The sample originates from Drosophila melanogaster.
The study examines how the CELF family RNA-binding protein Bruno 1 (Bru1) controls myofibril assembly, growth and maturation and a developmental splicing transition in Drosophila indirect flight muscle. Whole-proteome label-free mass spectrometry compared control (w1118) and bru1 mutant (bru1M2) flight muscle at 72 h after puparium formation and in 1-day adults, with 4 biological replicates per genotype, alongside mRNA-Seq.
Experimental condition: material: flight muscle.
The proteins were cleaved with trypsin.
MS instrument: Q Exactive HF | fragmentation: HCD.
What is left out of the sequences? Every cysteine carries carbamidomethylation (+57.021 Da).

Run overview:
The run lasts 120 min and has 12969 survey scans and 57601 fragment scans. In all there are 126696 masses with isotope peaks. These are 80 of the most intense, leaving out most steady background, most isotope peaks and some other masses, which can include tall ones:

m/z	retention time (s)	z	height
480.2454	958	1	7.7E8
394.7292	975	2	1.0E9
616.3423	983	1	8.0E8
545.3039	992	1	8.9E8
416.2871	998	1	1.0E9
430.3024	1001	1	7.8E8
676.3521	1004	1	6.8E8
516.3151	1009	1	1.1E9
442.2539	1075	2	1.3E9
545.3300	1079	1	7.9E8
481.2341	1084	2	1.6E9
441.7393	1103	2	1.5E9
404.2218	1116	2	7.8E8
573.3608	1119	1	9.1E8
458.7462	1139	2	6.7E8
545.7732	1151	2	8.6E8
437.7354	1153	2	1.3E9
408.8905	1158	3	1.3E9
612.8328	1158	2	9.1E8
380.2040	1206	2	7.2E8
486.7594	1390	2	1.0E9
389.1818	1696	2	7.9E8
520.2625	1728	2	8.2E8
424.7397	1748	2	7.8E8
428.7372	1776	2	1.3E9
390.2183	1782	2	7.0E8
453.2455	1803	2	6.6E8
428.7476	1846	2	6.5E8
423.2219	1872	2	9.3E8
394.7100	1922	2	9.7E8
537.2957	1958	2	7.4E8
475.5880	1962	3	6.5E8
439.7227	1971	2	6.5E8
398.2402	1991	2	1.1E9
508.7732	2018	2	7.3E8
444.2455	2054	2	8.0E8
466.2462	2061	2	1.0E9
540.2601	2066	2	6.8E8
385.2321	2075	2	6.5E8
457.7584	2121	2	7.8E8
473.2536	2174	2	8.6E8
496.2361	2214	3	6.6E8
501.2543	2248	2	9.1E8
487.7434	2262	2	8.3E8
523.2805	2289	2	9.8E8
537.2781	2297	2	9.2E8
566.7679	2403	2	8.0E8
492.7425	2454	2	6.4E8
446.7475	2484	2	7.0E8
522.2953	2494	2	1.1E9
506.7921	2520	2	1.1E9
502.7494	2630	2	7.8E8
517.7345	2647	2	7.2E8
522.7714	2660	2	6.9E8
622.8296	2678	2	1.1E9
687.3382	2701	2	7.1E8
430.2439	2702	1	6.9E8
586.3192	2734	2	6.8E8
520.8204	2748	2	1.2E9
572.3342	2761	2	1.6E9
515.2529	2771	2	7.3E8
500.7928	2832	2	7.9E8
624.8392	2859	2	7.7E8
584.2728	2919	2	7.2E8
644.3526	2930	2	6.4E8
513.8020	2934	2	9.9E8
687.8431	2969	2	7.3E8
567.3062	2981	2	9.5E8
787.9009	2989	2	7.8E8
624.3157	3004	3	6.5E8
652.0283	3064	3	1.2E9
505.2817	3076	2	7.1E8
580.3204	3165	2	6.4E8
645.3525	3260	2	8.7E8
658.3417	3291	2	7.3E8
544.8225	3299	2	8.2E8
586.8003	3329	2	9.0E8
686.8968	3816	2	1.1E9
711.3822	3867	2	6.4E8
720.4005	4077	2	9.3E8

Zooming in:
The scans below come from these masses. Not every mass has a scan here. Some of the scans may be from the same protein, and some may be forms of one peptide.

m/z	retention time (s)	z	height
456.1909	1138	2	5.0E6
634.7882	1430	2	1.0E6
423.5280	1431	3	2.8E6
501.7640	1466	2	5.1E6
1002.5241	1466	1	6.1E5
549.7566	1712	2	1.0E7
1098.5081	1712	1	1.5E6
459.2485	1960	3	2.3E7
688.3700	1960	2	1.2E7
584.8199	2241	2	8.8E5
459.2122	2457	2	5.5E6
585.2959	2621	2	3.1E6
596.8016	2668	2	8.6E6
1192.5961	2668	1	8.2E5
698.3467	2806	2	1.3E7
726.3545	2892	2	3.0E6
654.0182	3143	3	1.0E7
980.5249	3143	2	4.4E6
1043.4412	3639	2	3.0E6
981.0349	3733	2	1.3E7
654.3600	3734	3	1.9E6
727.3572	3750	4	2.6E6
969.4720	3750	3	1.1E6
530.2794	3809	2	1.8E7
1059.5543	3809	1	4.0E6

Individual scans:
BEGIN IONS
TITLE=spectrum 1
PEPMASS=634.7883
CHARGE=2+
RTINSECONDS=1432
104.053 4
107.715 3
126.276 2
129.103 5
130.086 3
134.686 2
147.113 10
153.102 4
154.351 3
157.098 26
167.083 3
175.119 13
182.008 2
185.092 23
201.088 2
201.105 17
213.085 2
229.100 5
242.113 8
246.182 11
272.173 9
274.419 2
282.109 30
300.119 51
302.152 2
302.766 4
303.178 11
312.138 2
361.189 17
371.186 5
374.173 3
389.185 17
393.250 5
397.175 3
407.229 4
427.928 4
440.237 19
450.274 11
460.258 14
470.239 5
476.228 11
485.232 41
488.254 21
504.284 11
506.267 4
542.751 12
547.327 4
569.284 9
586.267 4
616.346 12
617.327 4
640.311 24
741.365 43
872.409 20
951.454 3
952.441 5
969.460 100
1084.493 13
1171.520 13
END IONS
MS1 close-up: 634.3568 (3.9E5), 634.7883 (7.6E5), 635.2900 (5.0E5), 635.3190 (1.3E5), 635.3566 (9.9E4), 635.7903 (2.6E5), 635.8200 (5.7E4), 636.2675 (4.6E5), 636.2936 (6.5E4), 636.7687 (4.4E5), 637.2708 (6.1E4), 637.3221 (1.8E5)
Plausible peptides:
* PSDPMTAEHQR: secure
Peak labels: immonium M = 104.053 | a2 = 157.098 | b2-H2O = 167.083 | y1 = 175.119 | b2 = 185.092 | internal AE = 201.088 | internal PM-CO = 201.105 | internal PM = 229.100 | b3-H2O = 282.109 | b3 = 300.119 | y2 = 303.178 | y6++ = 371.186 | b4 = 397.175 | y3 = 440.237 | y8-H2O++ = 476.228 | y8++ = 485.232 | y9++ = 542.751 | y4 = 569.284 | y10++ = 586.267 | y5 = 640.311 | y6 = 741.365 | y7 = 872.409 | y8-H2O = 951.454 | y8-NH3 = 952.441 | y8 = 969.460 | y9 = 1084.493 | y10 = 1171.520

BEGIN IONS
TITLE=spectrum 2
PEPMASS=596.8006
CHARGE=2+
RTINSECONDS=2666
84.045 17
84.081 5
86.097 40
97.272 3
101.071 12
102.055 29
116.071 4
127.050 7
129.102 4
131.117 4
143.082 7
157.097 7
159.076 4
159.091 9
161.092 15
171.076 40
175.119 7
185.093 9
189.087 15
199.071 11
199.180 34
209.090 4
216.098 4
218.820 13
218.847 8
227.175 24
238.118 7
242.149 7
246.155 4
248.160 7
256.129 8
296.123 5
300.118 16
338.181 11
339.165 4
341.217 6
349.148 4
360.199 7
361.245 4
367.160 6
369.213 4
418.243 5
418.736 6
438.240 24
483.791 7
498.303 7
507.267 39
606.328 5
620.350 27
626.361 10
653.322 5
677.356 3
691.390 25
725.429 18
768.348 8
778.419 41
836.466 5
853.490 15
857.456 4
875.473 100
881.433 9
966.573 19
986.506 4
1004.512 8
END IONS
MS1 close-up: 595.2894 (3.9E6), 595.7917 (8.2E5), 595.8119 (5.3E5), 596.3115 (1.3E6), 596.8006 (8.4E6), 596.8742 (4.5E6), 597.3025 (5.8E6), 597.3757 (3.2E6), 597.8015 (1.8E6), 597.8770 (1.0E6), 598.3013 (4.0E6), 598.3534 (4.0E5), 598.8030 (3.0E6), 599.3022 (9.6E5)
Plausible peptides:
* TSEPSAIFNAR: secure
Peak labels: immonium E-H2O = 84.045 | immonium L/I = 86.097 | immonium E = 102.055 | internal PS-CO = 157.097 | internal SA = 159.076 | a2 = 161.092 | b2-H2O = 171.076 | y1 = 175.119 | internal PS = 185.093 | b2 = 189.087 | internal PSA-H2O = 238.118 | y2 = 246.155 | internal PSA = 256.129 | b3-H2O = 300.118 | y3 = 360.199 | internal PSAI = 369.213 | y8++ = 438.240 | y4 = 507.267 | y5 = 620.350 | y6 = 691.390 | y7 = 778.419 | y8-H2O = 857.456 | y8 = 875.473 | y9-H2O = 986.506 | y9 = 1004.512

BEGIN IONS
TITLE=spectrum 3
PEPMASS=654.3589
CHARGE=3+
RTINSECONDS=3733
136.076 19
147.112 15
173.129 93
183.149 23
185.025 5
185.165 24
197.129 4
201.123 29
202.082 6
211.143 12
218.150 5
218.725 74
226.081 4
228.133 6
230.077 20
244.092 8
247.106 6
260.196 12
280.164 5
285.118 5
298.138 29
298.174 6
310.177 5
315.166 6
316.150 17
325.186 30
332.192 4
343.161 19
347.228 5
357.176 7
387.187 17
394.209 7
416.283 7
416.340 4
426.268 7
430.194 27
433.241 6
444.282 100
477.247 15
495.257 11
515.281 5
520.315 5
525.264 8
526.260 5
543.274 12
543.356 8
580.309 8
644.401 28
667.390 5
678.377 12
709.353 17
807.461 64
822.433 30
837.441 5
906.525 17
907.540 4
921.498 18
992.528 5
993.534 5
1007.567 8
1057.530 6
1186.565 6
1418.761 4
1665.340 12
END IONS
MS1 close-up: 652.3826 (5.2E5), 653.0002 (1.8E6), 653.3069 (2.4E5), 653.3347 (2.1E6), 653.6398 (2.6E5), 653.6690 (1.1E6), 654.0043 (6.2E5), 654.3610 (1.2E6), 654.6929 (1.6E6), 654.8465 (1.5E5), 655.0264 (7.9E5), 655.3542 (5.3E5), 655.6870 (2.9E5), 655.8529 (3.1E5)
Plausible peptides:
* TVNDIPINSTVYTVPSLK: secure
Peak labels: immonium Y = 136.076 | y1 = 147.112 | a2 = 173.129 | internal IP-CO = 183.149 | internal VP = 197.129 | b2 = 201.123 | internal NS = 202.082 | internal IP = 211.143 | internal IN = 228.133 | internal ND = 230.077 | y2 = 260.196 | internal TVP-H2O = 280.164 | b3-NH3 = 298.138 | internal TVP = 298.174 | b3 = 315.166 | internal PIN = 325.186 | internal NDI = 343.161 | y3 = 347.228 | y4-H2O = 426.268 | b4 = 430.194 | y4 = 444.282 | a5 = 515.281 | b5-H2O = 525.264 | b5 = 543.274 | y5 = 543.356 | y6 = 644.401 | y7 = 807.461 | y8 = 906.525 | y17-H2O++ = 921.498 | y9 = 1007.567

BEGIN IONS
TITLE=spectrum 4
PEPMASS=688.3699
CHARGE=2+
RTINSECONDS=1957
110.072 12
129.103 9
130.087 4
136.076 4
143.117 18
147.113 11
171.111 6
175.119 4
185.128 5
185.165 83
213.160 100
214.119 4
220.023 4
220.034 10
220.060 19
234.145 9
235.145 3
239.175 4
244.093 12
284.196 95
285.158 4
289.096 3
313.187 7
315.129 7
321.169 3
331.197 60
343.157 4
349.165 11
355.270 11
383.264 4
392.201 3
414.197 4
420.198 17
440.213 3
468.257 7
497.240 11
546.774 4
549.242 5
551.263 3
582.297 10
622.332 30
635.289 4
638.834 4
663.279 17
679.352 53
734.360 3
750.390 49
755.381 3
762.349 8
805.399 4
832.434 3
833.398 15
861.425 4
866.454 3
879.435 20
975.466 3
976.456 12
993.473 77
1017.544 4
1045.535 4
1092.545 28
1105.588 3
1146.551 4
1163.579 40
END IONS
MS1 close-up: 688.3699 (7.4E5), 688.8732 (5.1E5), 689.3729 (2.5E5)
Plausible peptides:
* VLAVNEAGPGHPSK: secure
Peak labels: immonium H = 110.072 | y1-H2O = 129.103 | y1-NH3 = 130.087 | internal AV-CO = 143.117 | y1 = 147.113 | internal AV = 171.111 | internal LA = 185.128 | a2 = 185.165 | b2 = 213.160 | internal VN = 214.119 | y2 = 234.145 | internal NE = 244.093 | b3 = 284.196 | internal AVN = 285.158 | y3-H2O = 313.187 | internal NEA = 315.129 | y3 = 331.197 | internal GPGH = 349.165 | a4 = 355.270 | b4 = 383.264 | internal AVNE = 414.197 | y9++ = 440.213 | y4 = 468.257 | y10++ = 497.240 | y11++ = 546.774 | y12++ = 582.297 | y6 = 622.332 | y13++ = 638.834 | y7 = 679.352 | y8 = 750.390 | y9-H2O = 861.425 | y9 = 879.435 | y10-H2O = 975.466 | y10-NH3 = 976.456 | y10 = 993.473 | a11 = 1017.544 | b11 = 1045.535 | y11 = 1092.545 | y12-NH3 = 1146.551 | y12 = 1163.579

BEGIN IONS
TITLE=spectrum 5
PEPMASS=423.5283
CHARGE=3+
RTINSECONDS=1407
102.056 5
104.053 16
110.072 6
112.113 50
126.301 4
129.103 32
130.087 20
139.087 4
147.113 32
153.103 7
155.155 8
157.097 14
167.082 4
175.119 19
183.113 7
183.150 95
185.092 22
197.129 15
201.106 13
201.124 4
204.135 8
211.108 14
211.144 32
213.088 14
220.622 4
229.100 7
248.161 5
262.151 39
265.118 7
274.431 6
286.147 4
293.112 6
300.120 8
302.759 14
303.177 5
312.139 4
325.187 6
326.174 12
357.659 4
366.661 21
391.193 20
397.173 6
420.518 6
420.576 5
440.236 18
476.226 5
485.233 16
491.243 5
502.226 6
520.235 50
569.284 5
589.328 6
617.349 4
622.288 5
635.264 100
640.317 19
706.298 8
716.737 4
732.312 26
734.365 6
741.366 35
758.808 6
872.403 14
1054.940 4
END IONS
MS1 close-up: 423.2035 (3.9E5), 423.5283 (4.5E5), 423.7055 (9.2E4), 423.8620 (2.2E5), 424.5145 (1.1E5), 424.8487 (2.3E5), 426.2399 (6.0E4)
The same neutral mass as scan 1, in a different charge state and at about the same time. Recurring here: scan 1's y1, y2, y3, y4, y5, y6, y7 and y8++.
Plausible peptides:
* PSDPMTAEHQR: secure
Peak labels: immonium E = 102.056 | immonium M = 104.053 | immonium H = 110.072 | a2 = 157.097 | b2-H2O = 167.082 | y1 = 175.119 | b2 = 185.092 | y3++ = 220.622 | b3 = 300.120 | y2 = 303.177 | b4 = 397.173 | y3 = 440.236 | y8-H2O++ = 476.226 | y8++ = 485.233 | y4 = 569.284 | y5 = 640.317 | y6 = 741.366 | y7 = 872.403

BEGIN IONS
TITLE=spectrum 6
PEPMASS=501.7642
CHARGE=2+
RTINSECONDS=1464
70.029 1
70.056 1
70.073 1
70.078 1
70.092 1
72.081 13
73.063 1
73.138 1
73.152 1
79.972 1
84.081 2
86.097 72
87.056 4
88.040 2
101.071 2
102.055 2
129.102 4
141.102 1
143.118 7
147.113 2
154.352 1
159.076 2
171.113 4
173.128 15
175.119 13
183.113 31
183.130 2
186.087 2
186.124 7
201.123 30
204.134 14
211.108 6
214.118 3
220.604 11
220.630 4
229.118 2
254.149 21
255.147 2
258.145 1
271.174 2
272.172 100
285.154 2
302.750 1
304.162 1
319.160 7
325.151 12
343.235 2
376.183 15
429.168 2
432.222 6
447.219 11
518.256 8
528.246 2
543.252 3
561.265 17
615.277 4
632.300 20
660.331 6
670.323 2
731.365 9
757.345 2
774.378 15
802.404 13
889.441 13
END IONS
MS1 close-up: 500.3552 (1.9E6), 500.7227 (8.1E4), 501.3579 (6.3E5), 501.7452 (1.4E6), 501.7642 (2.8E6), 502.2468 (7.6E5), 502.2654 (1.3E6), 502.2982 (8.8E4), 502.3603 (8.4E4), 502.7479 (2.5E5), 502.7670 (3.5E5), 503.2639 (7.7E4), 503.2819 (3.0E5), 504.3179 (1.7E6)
Plausible peptides:
* ISAVNAAGN(+0.98)GK: secure
Peak labels: immonium V = 72.081 | immonium K-NH3 = 84.081 | immonium L/I = 86.097 | immonium N = 87.056 | y1-H2O = 129.102 | internal AV-CO = 143.118 | y1 = 147.113 | internal SA = 159.076 | internal AV = 171.113 | a2 = 173.128 | b2-H2O = 183.113 | internal NA = 186.087 | y2-H2O = 186.124 | b2 = 201.123 | y2 = 204.134 | internal VN = 214.118 | b3-H2O = 254.149 | internal SAV = 258.145 | internal AVN = 285.154 | y3 = 319.160 | y4 = 376.183 | y5 = 447.219 | y6 = 518.256 | y7-NH3 = 615.277 | y7 = 632.300 | y8 = 731.365 | y9 = 802.404 | y10 = 889.441

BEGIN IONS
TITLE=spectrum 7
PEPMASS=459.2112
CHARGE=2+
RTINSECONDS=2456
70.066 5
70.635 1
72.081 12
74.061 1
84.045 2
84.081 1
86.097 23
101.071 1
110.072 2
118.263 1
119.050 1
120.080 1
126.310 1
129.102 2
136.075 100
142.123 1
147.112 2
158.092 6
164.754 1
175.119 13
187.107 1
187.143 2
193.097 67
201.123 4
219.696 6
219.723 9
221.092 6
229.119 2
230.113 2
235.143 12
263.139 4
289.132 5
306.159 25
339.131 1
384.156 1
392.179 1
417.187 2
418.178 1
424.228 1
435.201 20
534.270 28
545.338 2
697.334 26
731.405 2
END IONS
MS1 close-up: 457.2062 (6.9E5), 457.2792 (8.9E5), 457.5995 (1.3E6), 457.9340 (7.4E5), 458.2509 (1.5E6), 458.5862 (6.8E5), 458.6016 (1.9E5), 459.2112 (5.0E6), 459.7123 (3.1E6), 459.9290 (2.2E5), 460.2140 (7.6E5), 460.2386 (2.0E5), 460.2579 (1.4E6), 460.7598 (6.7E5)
Plausible peptides:
* GYYVEMR: secure
Peak labels: immonium V = 72.081 | immonium E-H2O = 84.045 | immonium Y = 136.075 | y1-NH3 = 158.092 | y1 = 175.119 | a2 = 193.097 | internal VE-CO = 201.123 | b2 = 221.092 | internal VE = 229.119 | internal YV-CO = 235.143 | internal YV = 263.139 | y2-NH3 = 289.132 | y2 = 306.159 | b3 = 384.156 | internal YVE = 392.179 | y3-H2O = 417.187 | y3-NH3 = 418.178 | y3 = 435.201 | y4 = 534.270 | y5 = 697.334

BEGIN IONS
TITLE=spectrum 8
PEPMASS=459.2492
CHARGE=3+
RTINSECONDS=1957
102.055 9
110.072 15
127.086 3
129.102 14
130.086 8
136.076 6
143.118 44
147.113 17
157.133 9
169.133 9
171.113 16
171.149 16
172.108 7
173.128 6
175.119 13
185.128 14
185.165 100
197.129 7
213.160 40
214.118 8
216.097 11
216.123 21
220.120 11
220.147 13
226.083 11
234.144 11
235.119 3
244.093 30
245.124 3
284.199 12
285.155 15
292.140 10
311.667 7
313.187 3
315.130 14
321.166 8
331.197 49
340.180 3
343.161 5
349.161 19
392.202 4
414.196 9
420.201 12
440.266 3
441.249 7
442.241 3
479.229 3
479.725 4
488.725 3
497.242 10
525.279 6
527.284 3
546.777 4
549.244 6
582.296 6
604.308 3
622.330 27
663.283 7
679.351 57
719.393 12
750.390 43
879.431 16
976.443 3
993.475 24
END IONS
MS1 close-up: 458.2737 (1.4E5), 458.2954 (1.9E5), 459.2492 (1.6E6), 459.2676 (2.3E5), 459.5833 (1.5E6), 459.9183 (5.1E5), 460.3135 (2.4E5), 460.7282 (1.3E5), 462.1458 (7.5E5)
The same neutral mass as scan 4, at another charge and at about the same time. The peaks in common include that scan's y6, y7, y8, y9, y10, y10++, y11++ and y12++.
Plausible peptides:
* VLAVNEAGPGHPSK: secure
Peak labels: immonium E = 102.055 | immonium H = 110.072 | y1-H2O = 129.102 | y1-NH3 = 130.086 | internal AV-CO = 143.118 | y1 = 147.113 | internal LA-CO = 157.133 | internal AV = 171.113 | internal LA = 185.128 | a2 = 185.165 | b2 = 213.160 | internal VN = 214.118 | internal NE-CO = 216.097 | internal NE-H2O = 226.083 | y2 = 234.144 | internal HP = 235.119 | internal NE = 244.093 | b3 = 284.199 | internal AVN = 285.155 | internal PGH = 292.140 | y6++ = 311.667 | y3-H2O = 313.187 | internal NEA = 315.130 | y3 = 331.197 | y7++ = 340.180 | internal VNE = 343.161 | internal GPGH = 349.161 | internal AVNE = 414.196 | y10-NH3++ = 488.725 | y10++ = 497.242 | y5 = 525.279 | y11++ = 546.777 | y12++ = 582.296 | y6 = 622.330 | y7 = 679.351 | y8 = 750.390 | y9 = 879.431 | y10-NH3 = 976.443 | y10 = 993.475

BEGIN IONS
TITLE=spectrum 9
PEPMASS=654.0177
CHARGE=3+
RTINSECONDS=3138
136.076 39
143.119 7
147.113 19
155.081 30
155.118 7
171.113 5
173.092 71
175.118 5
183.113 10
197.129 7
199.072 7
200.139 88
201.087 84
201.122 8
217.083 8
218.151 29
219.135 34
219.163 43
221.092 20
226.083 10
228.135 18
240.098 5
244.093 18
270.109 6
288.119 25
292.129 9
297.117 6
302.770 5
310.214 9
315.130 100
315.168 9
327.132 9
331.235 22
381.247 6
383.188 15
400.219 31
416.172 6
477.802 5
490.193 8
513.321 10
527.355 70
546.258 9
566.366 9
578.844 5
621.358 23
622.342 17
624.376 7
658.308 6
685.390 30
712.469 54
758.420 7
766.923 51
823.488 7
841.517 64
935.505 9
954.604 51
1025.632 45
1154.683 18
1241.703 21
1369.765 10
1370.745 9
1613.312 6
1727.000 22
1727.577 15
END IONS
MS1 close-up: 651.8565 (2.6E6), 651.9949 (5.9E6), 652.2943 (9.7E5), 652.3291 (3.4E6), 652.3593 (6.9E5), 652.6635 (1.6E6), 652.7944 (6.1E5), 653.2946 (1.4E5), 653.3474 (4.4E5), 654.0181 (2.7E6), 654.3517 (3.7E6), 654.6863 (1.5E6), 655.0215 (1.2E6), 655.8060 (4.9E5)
Plausible peptides:
* AENIYGASEALEGKPVLAK: secure
Peak labels: immonium Y = 136.076 | y1 = 147.113 | a2 = 173.092 | internal PV = 197.129 | internal SE-H2O = 199.072 | y2-H2O = 200.139 | b2 = 201.087 | y2-NH3 = 201.122 | internal SE = 217.083 | y2 = 218.151 | internal YG = 221.092 | internal EN-H2O = 226.083 | internal NI = 228.135 | internal EN = 244.093 | internal ASE-H2O = 270.109 | internal ASE = 288.119 | internal YGA = 292.129 | b3-H2O = 297.117 | internal PVL = 310.214 | b3 = 315.130 | internal EGK = 315.168 | y3 = 331.235 | internal PVLA = 381.247 | y9++ = 477.802 | y10++ = 513.321 | y5 = 527.355 | y12++ = 621.358 | y14++ = 685.390 | y7 = 712.469 | y15-NH3++ = 758.420 | y15++ = 766.923 | y8 = 841.517 | y9 = 954.604 | y10 = 1025.632 | y11 = 1154.683 | y12 = 1241.703 | y14 = 1369.765

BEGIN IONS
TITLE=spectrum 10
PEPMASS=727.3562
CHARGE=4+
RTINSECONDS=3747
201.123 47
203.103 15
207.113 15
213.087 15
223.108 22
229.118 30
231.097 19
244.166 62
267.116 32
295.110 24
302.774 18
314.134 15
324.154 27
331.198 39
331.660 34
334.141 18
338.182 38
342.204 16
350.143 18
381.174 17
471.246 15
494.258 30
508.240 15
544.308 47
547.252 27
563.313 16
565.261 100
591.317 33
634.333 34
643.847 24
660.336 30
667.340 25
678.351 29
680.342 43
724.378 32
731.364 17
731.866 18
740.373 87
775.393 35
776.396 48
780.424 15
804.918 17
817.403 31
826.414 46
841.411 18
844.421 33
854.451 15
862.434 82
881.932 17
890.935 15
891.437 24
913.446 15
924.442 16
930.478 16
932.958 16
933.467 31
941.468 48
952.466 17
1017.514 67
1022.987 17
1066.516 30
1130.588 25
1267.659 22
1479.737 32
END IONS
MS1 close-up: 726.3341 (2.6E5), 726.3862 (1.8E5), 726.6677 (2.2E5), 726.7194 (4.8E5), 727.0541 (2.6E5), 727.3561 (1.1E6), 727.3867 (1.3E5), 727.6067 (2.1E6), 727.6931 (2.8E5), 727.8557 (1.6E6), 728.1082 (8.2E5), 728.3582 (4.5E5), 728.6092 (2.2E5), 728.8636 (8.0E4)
Plausible peptides:
* PSPPEGPLSYTETAPDHISLHWYSPK: secure
Peak labels: internal LS = 201.123 | internal TE-CO = 203.103 | internal PD = 213.087 | internal TE = 231.097 | y2 = 244.166 | internal PPE = 324.154 | y3 = 331.198 | internal HIS = 338.182 | internal PDH = 350.143 | internal PPEG = 381.174 | y4 = 494.258 | b5 = 508.240 | b6-H2O = 547.252 | b6 = 565.261 | internal PPEGPL = 591.317 | y10++ = 634.333 | y5 = 680.342 | y12-H2O++ = 731.364 | y12-NH3++ = 731.866 | y12++ = 740.373 | b8 = 775.393 | y6 = 817.403 | y14++ = 826.414 | b9-H2O = 844.421 | b9 = 862.434 | y15-H2O++ = 881.932 | y15++ = 890.935 | y15++ isotope = 891.437 | y7-NH3 = 913.446 | y7 = 930.478 | y16-NH3++ = 932.958 | y16-NH3++ isotope = 933.467 | y16++ = 941.468 | y8 = 1017.514 | y17++ = 1022.987 | y18++ = 1066.516 | y9 = 1130.588 | y10 = 1267.659 | y12 = 1479.737

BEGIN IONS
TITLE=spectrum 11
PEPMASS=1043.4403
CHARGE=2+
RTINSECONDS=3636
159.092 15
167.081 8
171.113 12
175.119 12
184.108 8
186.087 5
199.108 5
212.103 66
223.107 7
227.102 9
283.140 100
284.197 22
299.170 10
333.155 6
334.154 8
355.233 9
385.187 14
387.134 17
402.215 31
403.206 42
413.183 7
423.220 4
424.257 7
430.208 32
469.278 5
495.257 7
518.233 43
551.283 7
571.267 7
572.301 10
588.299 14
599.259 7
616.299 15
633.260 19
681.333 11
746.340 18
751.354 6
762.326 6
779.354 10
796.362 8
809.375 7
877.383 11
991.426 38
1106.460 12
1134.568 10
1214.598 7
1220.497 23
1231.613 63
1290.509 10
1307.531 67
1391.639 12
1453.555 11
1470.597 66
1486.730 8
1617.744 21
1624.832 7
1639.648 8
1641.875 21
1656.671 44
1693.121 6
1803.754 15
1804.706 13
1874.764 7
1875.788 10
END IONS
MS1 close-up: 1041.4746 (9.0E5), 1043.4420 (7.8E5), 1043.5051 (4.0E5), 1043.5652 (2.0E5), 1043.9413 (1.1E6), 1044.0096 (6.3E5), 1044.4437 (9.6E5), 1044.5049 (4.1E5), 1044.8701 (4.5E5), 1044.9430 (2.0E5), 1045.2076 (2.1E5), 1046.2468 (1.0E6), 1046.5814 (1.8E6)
Plausible peptides:
* PNAFWYSNDNMLDDNNR: secure
Peak labels: immonium W = 159.092 | y1 = 175.119 | a2 = 184.108 | internal NA = 186.087 | b2 = 212.103 | b3 = 283.140 | internal NAF = 333.155 | internal FW = 334.154 | a4 = 402.215 | y3 = 403.206 | b4-NH3 = 413.183 | b4 = 430.208 | y4 = 518.233 | b5-NH3 = 599.259 | y5 = 633.260 | y6 = 746.340 | a6 = 751.354 | b6-NH3 = 762.326 | b6 = 779.354 | y7 = 877.383 | y8 = 991.426 | y9 = 1106.460 | y10 = 1220.497 | y11-NH3 = 1290.509 | y11 = 1307.531 | y12-NH3 = 1453.555 | y12 = 1470.597 | y13-NH3 = 1639.648 | y13 = 1656.671 | y14 = 1803.754 | y15 = 1874.764

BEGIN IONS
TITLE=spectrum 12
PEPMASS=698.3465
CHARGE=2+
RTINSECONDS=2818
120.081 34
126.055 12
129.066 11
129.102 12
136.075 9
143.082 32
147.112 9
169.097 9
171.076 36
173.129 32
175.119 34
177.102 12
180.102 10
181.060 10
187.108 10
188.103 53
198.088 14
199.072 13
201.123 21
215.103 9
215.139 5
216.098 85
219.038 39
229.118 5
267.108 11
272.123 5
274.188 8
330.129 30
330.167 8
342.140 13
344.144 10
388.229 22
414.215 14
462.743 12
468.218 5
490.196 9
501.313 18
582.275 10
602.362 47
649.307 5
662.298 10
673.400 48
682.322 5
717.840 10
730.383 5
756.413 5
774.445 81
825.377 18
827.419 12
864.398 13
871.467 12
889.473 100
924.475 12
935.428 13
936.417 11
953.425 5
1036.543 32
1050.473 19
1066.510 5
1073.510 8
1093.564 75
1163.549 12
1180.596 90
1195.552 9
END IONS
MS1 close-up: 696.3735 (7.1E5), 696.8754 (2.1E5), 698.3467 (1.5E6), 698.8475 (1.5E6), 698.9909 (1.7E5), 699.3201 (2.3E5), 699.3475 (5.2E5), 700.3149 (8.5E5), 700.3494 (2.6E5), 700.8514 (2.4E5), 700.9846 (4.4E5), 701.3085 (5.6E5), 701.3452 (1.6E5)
Plausible peptides:
* NTSGFDTATINVR: secure
Peak labels: immonium F = 120.081 | y1 = 175.119 | a2 = 188.103 | b2-H2O = 198.088 | b2-NH3 = 199.072 | internal TI = 215.139 | b2 = 216.098 | y2 = 274.188 | b4-H2O = 342.140 | y3 = 388.229 | b5-NH3 = 490.196 | y4 = 501.313 | y5 = 602.362 | y6 = 673.400 | y7 = 774.445 | y8-H2O = 871.467 | y8 = 889.473 | y9 = 1036.543 | y10 = 1093.564 | y11 = 1180.596

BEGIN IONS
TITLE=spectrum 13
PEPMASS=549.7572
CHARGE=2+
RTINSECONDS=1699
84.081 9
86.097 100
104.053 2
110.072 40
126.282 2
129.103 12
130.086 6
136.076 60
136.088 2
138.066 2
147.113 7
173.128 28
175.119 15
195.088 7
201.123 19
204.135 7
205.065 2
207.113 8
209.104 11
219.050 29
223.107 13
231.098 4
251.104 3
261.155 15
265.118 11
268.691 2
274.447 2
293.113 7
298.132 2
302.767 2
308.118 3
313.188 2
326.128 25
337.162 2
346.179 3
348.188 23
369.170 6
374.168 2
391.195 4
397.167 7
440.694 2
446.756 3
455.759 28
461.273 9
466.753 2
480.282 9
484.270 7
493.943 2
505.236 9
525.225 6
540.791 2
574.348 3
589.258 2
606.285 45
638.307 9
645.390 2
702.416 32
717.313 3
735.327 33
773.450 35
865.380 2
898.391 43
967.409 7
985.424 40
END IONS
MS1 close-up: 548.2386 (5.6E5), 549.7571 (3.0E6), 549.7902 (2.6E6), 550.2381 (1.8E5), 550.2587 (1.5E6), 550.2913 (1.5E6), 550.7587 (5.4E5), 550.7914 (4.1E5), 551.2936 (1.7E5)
Plausible peptides:
* ISYETNSER: secure
Peak labels: immonium L/I = 86.097 | immonium Y = 136.076 | a2 = 173.128 | y1 = 175.119 | b2 = 201.123 | internal SY-CO = 223.107 | internal ET = 231.098 | internal SY = 251.104 | internal YE-CO = 265.118 | internal YE = 293.113 | b3-H2O = 346.179 | y3-NH3 = 374.168 | y3 = 391.195 | y7-H2O++ = 440.694 | y4 = 505.236 | y5-NH3 = 589.258 | y5 = 606.285 | y6-H2O = 717.313 | y6 = 735.327 | y7 = 898.391 | y8-H2O = 967.409 | y8 = 985.424
Likely also present: MGHAGAIISGGK [z=2] - y1 = 147.113 | y2 = 204.135 | y3 = 261.155 | b3 = 326.128 | y4 = 348.188 | b4 = 397.167 | y5 = 461.273 | b6 = 525.225 | b7 = 638.307 | y7 = 645.390 | y8 = 702.416 | y9 = 773.450

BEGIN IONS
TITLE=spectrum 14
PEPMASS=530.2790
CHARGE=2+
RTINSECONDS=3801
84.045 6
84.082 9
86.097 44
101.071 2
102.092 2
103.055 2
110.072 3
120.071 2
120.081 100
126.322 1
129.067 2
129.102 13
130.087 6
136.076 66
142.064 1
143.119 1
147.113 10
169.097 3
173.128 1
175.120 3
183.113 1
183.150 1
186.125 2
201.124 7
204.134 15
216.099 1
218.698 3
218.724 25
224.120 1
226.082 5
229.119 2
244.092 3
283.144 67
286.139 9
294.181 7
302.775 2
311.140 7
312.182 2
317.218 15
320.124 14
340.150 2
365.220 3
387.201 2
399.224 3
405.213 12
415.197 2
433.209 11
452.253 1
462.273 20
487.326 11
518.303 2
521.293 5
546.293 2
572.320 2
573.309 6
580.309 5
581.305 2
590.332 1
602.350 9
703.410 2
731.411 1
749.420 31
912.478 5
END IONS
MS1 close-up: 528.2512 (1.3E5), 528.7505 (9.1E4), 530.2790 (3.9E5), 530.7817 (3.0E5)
Plausible peptides:
* FYFDGLIGK: secure
Peak labels: immonium K-NH3 = 84.082 | immonium L/I = 86.097 | immonium F = 120.081 | y1-H2O = 129.102 | y1-NH3 = 130.087 | immonium Y = 136.076 | y1 = 147.113 | y2-H2O = 186.125 | y2 = 204.134 | a2 = 283.144 | internal DGL = 286.139 | b2 = 311.140 | y3 = 317.218 | internal FDG = 320.124 | internal DGLI = 399.224 | internal FDGL = 433.209 | y5 = 487.326 | y6 = 602.350 | y7-H2O = 731.411 | y7 = 749.420 | y8 = 912.478

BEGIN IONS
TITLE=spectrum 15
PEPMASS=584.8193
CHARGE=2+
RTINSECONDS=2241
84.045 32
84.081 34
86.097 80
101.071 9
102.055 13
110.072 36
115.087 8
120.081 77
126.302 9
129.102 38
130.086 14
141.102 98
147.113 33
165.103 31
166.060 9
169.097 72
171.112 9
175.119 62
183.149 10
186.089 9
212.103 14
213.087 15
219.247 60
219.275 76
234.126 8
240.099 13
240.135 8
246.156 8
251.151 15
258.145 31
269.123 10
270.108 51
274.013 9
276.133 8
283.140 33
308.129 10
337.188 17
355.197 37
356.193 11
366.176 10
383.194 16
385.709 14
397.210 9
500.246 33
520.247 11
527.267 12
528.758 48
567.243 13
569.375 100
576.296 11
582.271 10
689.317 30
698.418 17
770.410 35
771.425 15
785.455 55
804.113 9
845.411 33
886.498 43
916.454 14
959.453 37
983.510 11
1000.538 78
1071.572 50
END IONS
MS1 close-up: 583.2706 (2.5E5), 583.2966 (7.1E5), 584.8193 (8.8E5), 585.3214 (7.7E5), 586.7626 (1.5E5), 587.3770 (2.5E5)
Plausible peptides:
* PANTSEPILAR: secure
Peak labels: immonium E-H2O = 84.045 | immonium L/I = 86.097 | immonium E = 102.055 | a2 = 141.102 | b2 = 169.097 | y1 = 175.119 | y2 = 246.156 | b3 = 283.140 | b4-H2O = 366.176 | y5 = 569.375 | p-NH3++ = 576.296 | y6 = 698.418 | y7 = 785.455 | y8 = 886.498 | y9-NH3 = 983.510 | y9 = 1000.538 | y10 = 1071.572

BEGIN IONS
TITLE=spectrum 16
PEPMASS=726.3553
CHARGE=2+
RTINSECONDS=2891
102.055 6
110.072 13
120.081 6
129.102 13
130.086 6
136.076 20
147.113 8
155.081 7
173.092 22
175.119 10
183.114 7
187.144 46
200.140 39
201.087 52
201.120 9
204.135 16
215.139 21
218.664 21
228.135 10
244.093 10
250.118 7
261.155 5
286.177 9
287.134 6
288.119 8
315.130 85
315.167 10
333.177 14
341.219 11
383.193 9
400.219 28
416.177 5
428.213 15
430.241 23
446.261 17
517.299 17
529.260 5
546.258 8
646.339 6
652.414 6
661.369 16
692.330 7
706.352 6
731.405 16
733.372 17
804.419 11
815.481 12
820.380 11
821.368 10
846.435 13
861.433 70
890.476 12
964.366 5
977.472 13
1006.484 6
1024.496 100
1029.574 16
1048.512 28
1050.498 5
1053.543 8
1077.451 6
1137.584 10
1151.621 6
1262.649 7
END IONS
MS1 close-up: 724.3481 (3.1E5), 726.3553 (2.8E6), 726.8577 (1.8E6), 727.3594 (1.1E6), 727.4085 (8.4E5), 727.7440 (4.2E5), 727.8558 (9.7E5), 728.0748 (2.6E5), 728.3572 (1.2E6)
Compared with scan 9, this peptide measures about 508.34 Da lighter. Recurring here: that scan's b2, b3 and y1. Shifted by that mass: scan 9's y7 to 204.135 (y2 here), y8 to 333.177 (y3 here), y9 to 446.261 (y4 here), y10 to 517.299 (y5 here), y11 to 646.339 (y6 here).
Plausible peptides:
* AENIYGASEALEGK: secure
Peak labels: immonium E = 102.055 | y1-H2O = 129.102 | y1-NH3 = 130.086 | immonium Y = 136.076 | y1 = 147.113 | a2 = 173.092 | internal NI-CO = 200.140 | b2 = 201.087 | y2 = 204.135 | internal NI = 228.135 | internal EN = 244.093 | a3 = 287.134 | internal ASE = 288.119 | b3 = 315.130 | y3-H2O = 315.167 | y3 = 333.177 | a4 = 400.219 | b4 = 428.213 | y4 = 446.261 | y5 = 517.299 | y6 = 646.339 | y7 = 733.372 | y8 = 804.419 | y9 = 861.433 | y10-H2O = 1006.484 | y10 = 1024.496 | y11 = 1137.584

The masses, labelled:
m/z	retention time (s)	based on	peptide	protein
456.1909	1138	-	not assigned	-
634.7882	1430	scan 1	PSDPMTAEHQR	Bent, isoform I (L0MN91)
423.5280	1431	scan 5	PSDPMTAEHQR	Bent, isoform I (L0MN91)
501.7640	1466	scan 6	ISAVNAAGN(+0.98)GK	Bent, isoform I (L0MN91)
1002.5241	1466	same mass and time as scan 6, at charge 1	ISAVNAAGN(+0.98)GK	Bent, isoform I (L0MN91)
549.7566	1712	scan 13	ISYETNSER	Bent, isoform I (L0MN91)
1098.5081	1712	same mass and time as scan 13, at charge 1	ISYETNSER	Bent, isoform I (L0MN91)
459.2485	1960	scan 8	VLAVNEAGPGHPSK	Bent, isoform I (L0MN91)
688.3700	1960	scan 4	VLAVNEAGPGHPSK	Bent, isoform I (L0MN91)
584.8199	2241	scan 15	PANTSEPILAR	Bent, isoform I (L0MN91)
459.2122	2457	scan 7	GYYVEMR	Bent, isoform I (L0MN91)
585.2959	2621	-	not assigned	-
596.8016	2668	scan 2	TSEPSAIFNAR	Bent, isoform I (L0MN91)
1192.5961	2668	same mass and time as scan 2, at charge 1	TSEPSAIFNAR	Bent, isoform I (L0MN91)
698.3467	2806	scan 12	NTSGFDTATINVR	Bent, isoform I (L0MN91)
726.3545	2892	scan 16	AENIYGASEALEGK	Bent, isoform I (L0MN91)
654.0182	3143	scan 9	AENIYGASEALEGKPVLAK	Bent, isoform I (L0MN91)
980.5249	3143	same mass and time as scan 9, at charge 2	AENIYGASEALEGKPVLAK	Bent, isoform I (L0MN91)
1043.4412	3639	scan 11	PNAFWYSNDNMLDDNNR	Bent, isoform I (L0MN91)
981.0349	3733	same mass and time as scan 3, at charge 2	TVNDIPINSTVYTVPSLK	Bent, isoform I (L0MN91)
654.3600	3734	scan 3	TVNDIPINSTVYTVPSLK	Bent, isoform I (L0MN91)
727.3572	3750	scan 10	PSPPEGPLSYTETAPDHISLHWYSPK	Bent, isoform I (L0MN91)
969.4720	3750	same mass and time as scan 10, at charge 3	PSPPEGPLSYTETAPDHISLHWYSPK	Bent, isoform I (L0MN91)
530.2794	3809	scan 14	FYFDGLIGK	Bent, isoform I (L0MN91)
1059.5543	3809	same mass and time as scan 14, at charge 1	FYFDGLIGK	Bent, isoform I (L0MN91)

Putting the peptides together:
- Scans 1, 2, 3, 4, 5, 6, 7, 8, 9, 10, 11, 12, 13, 14, 15 and 16: 14 peptides of Bent, isoform I (bt, L0MN91). These scans cover residues 6069-6090, 6098-6106, 6145-6153, 6192-6217, 6268-6286, 6365-6389, 6425-6431, 6440-6457, 6523-6539, 6570-6582 and 6671-6681 of its 8866 residues.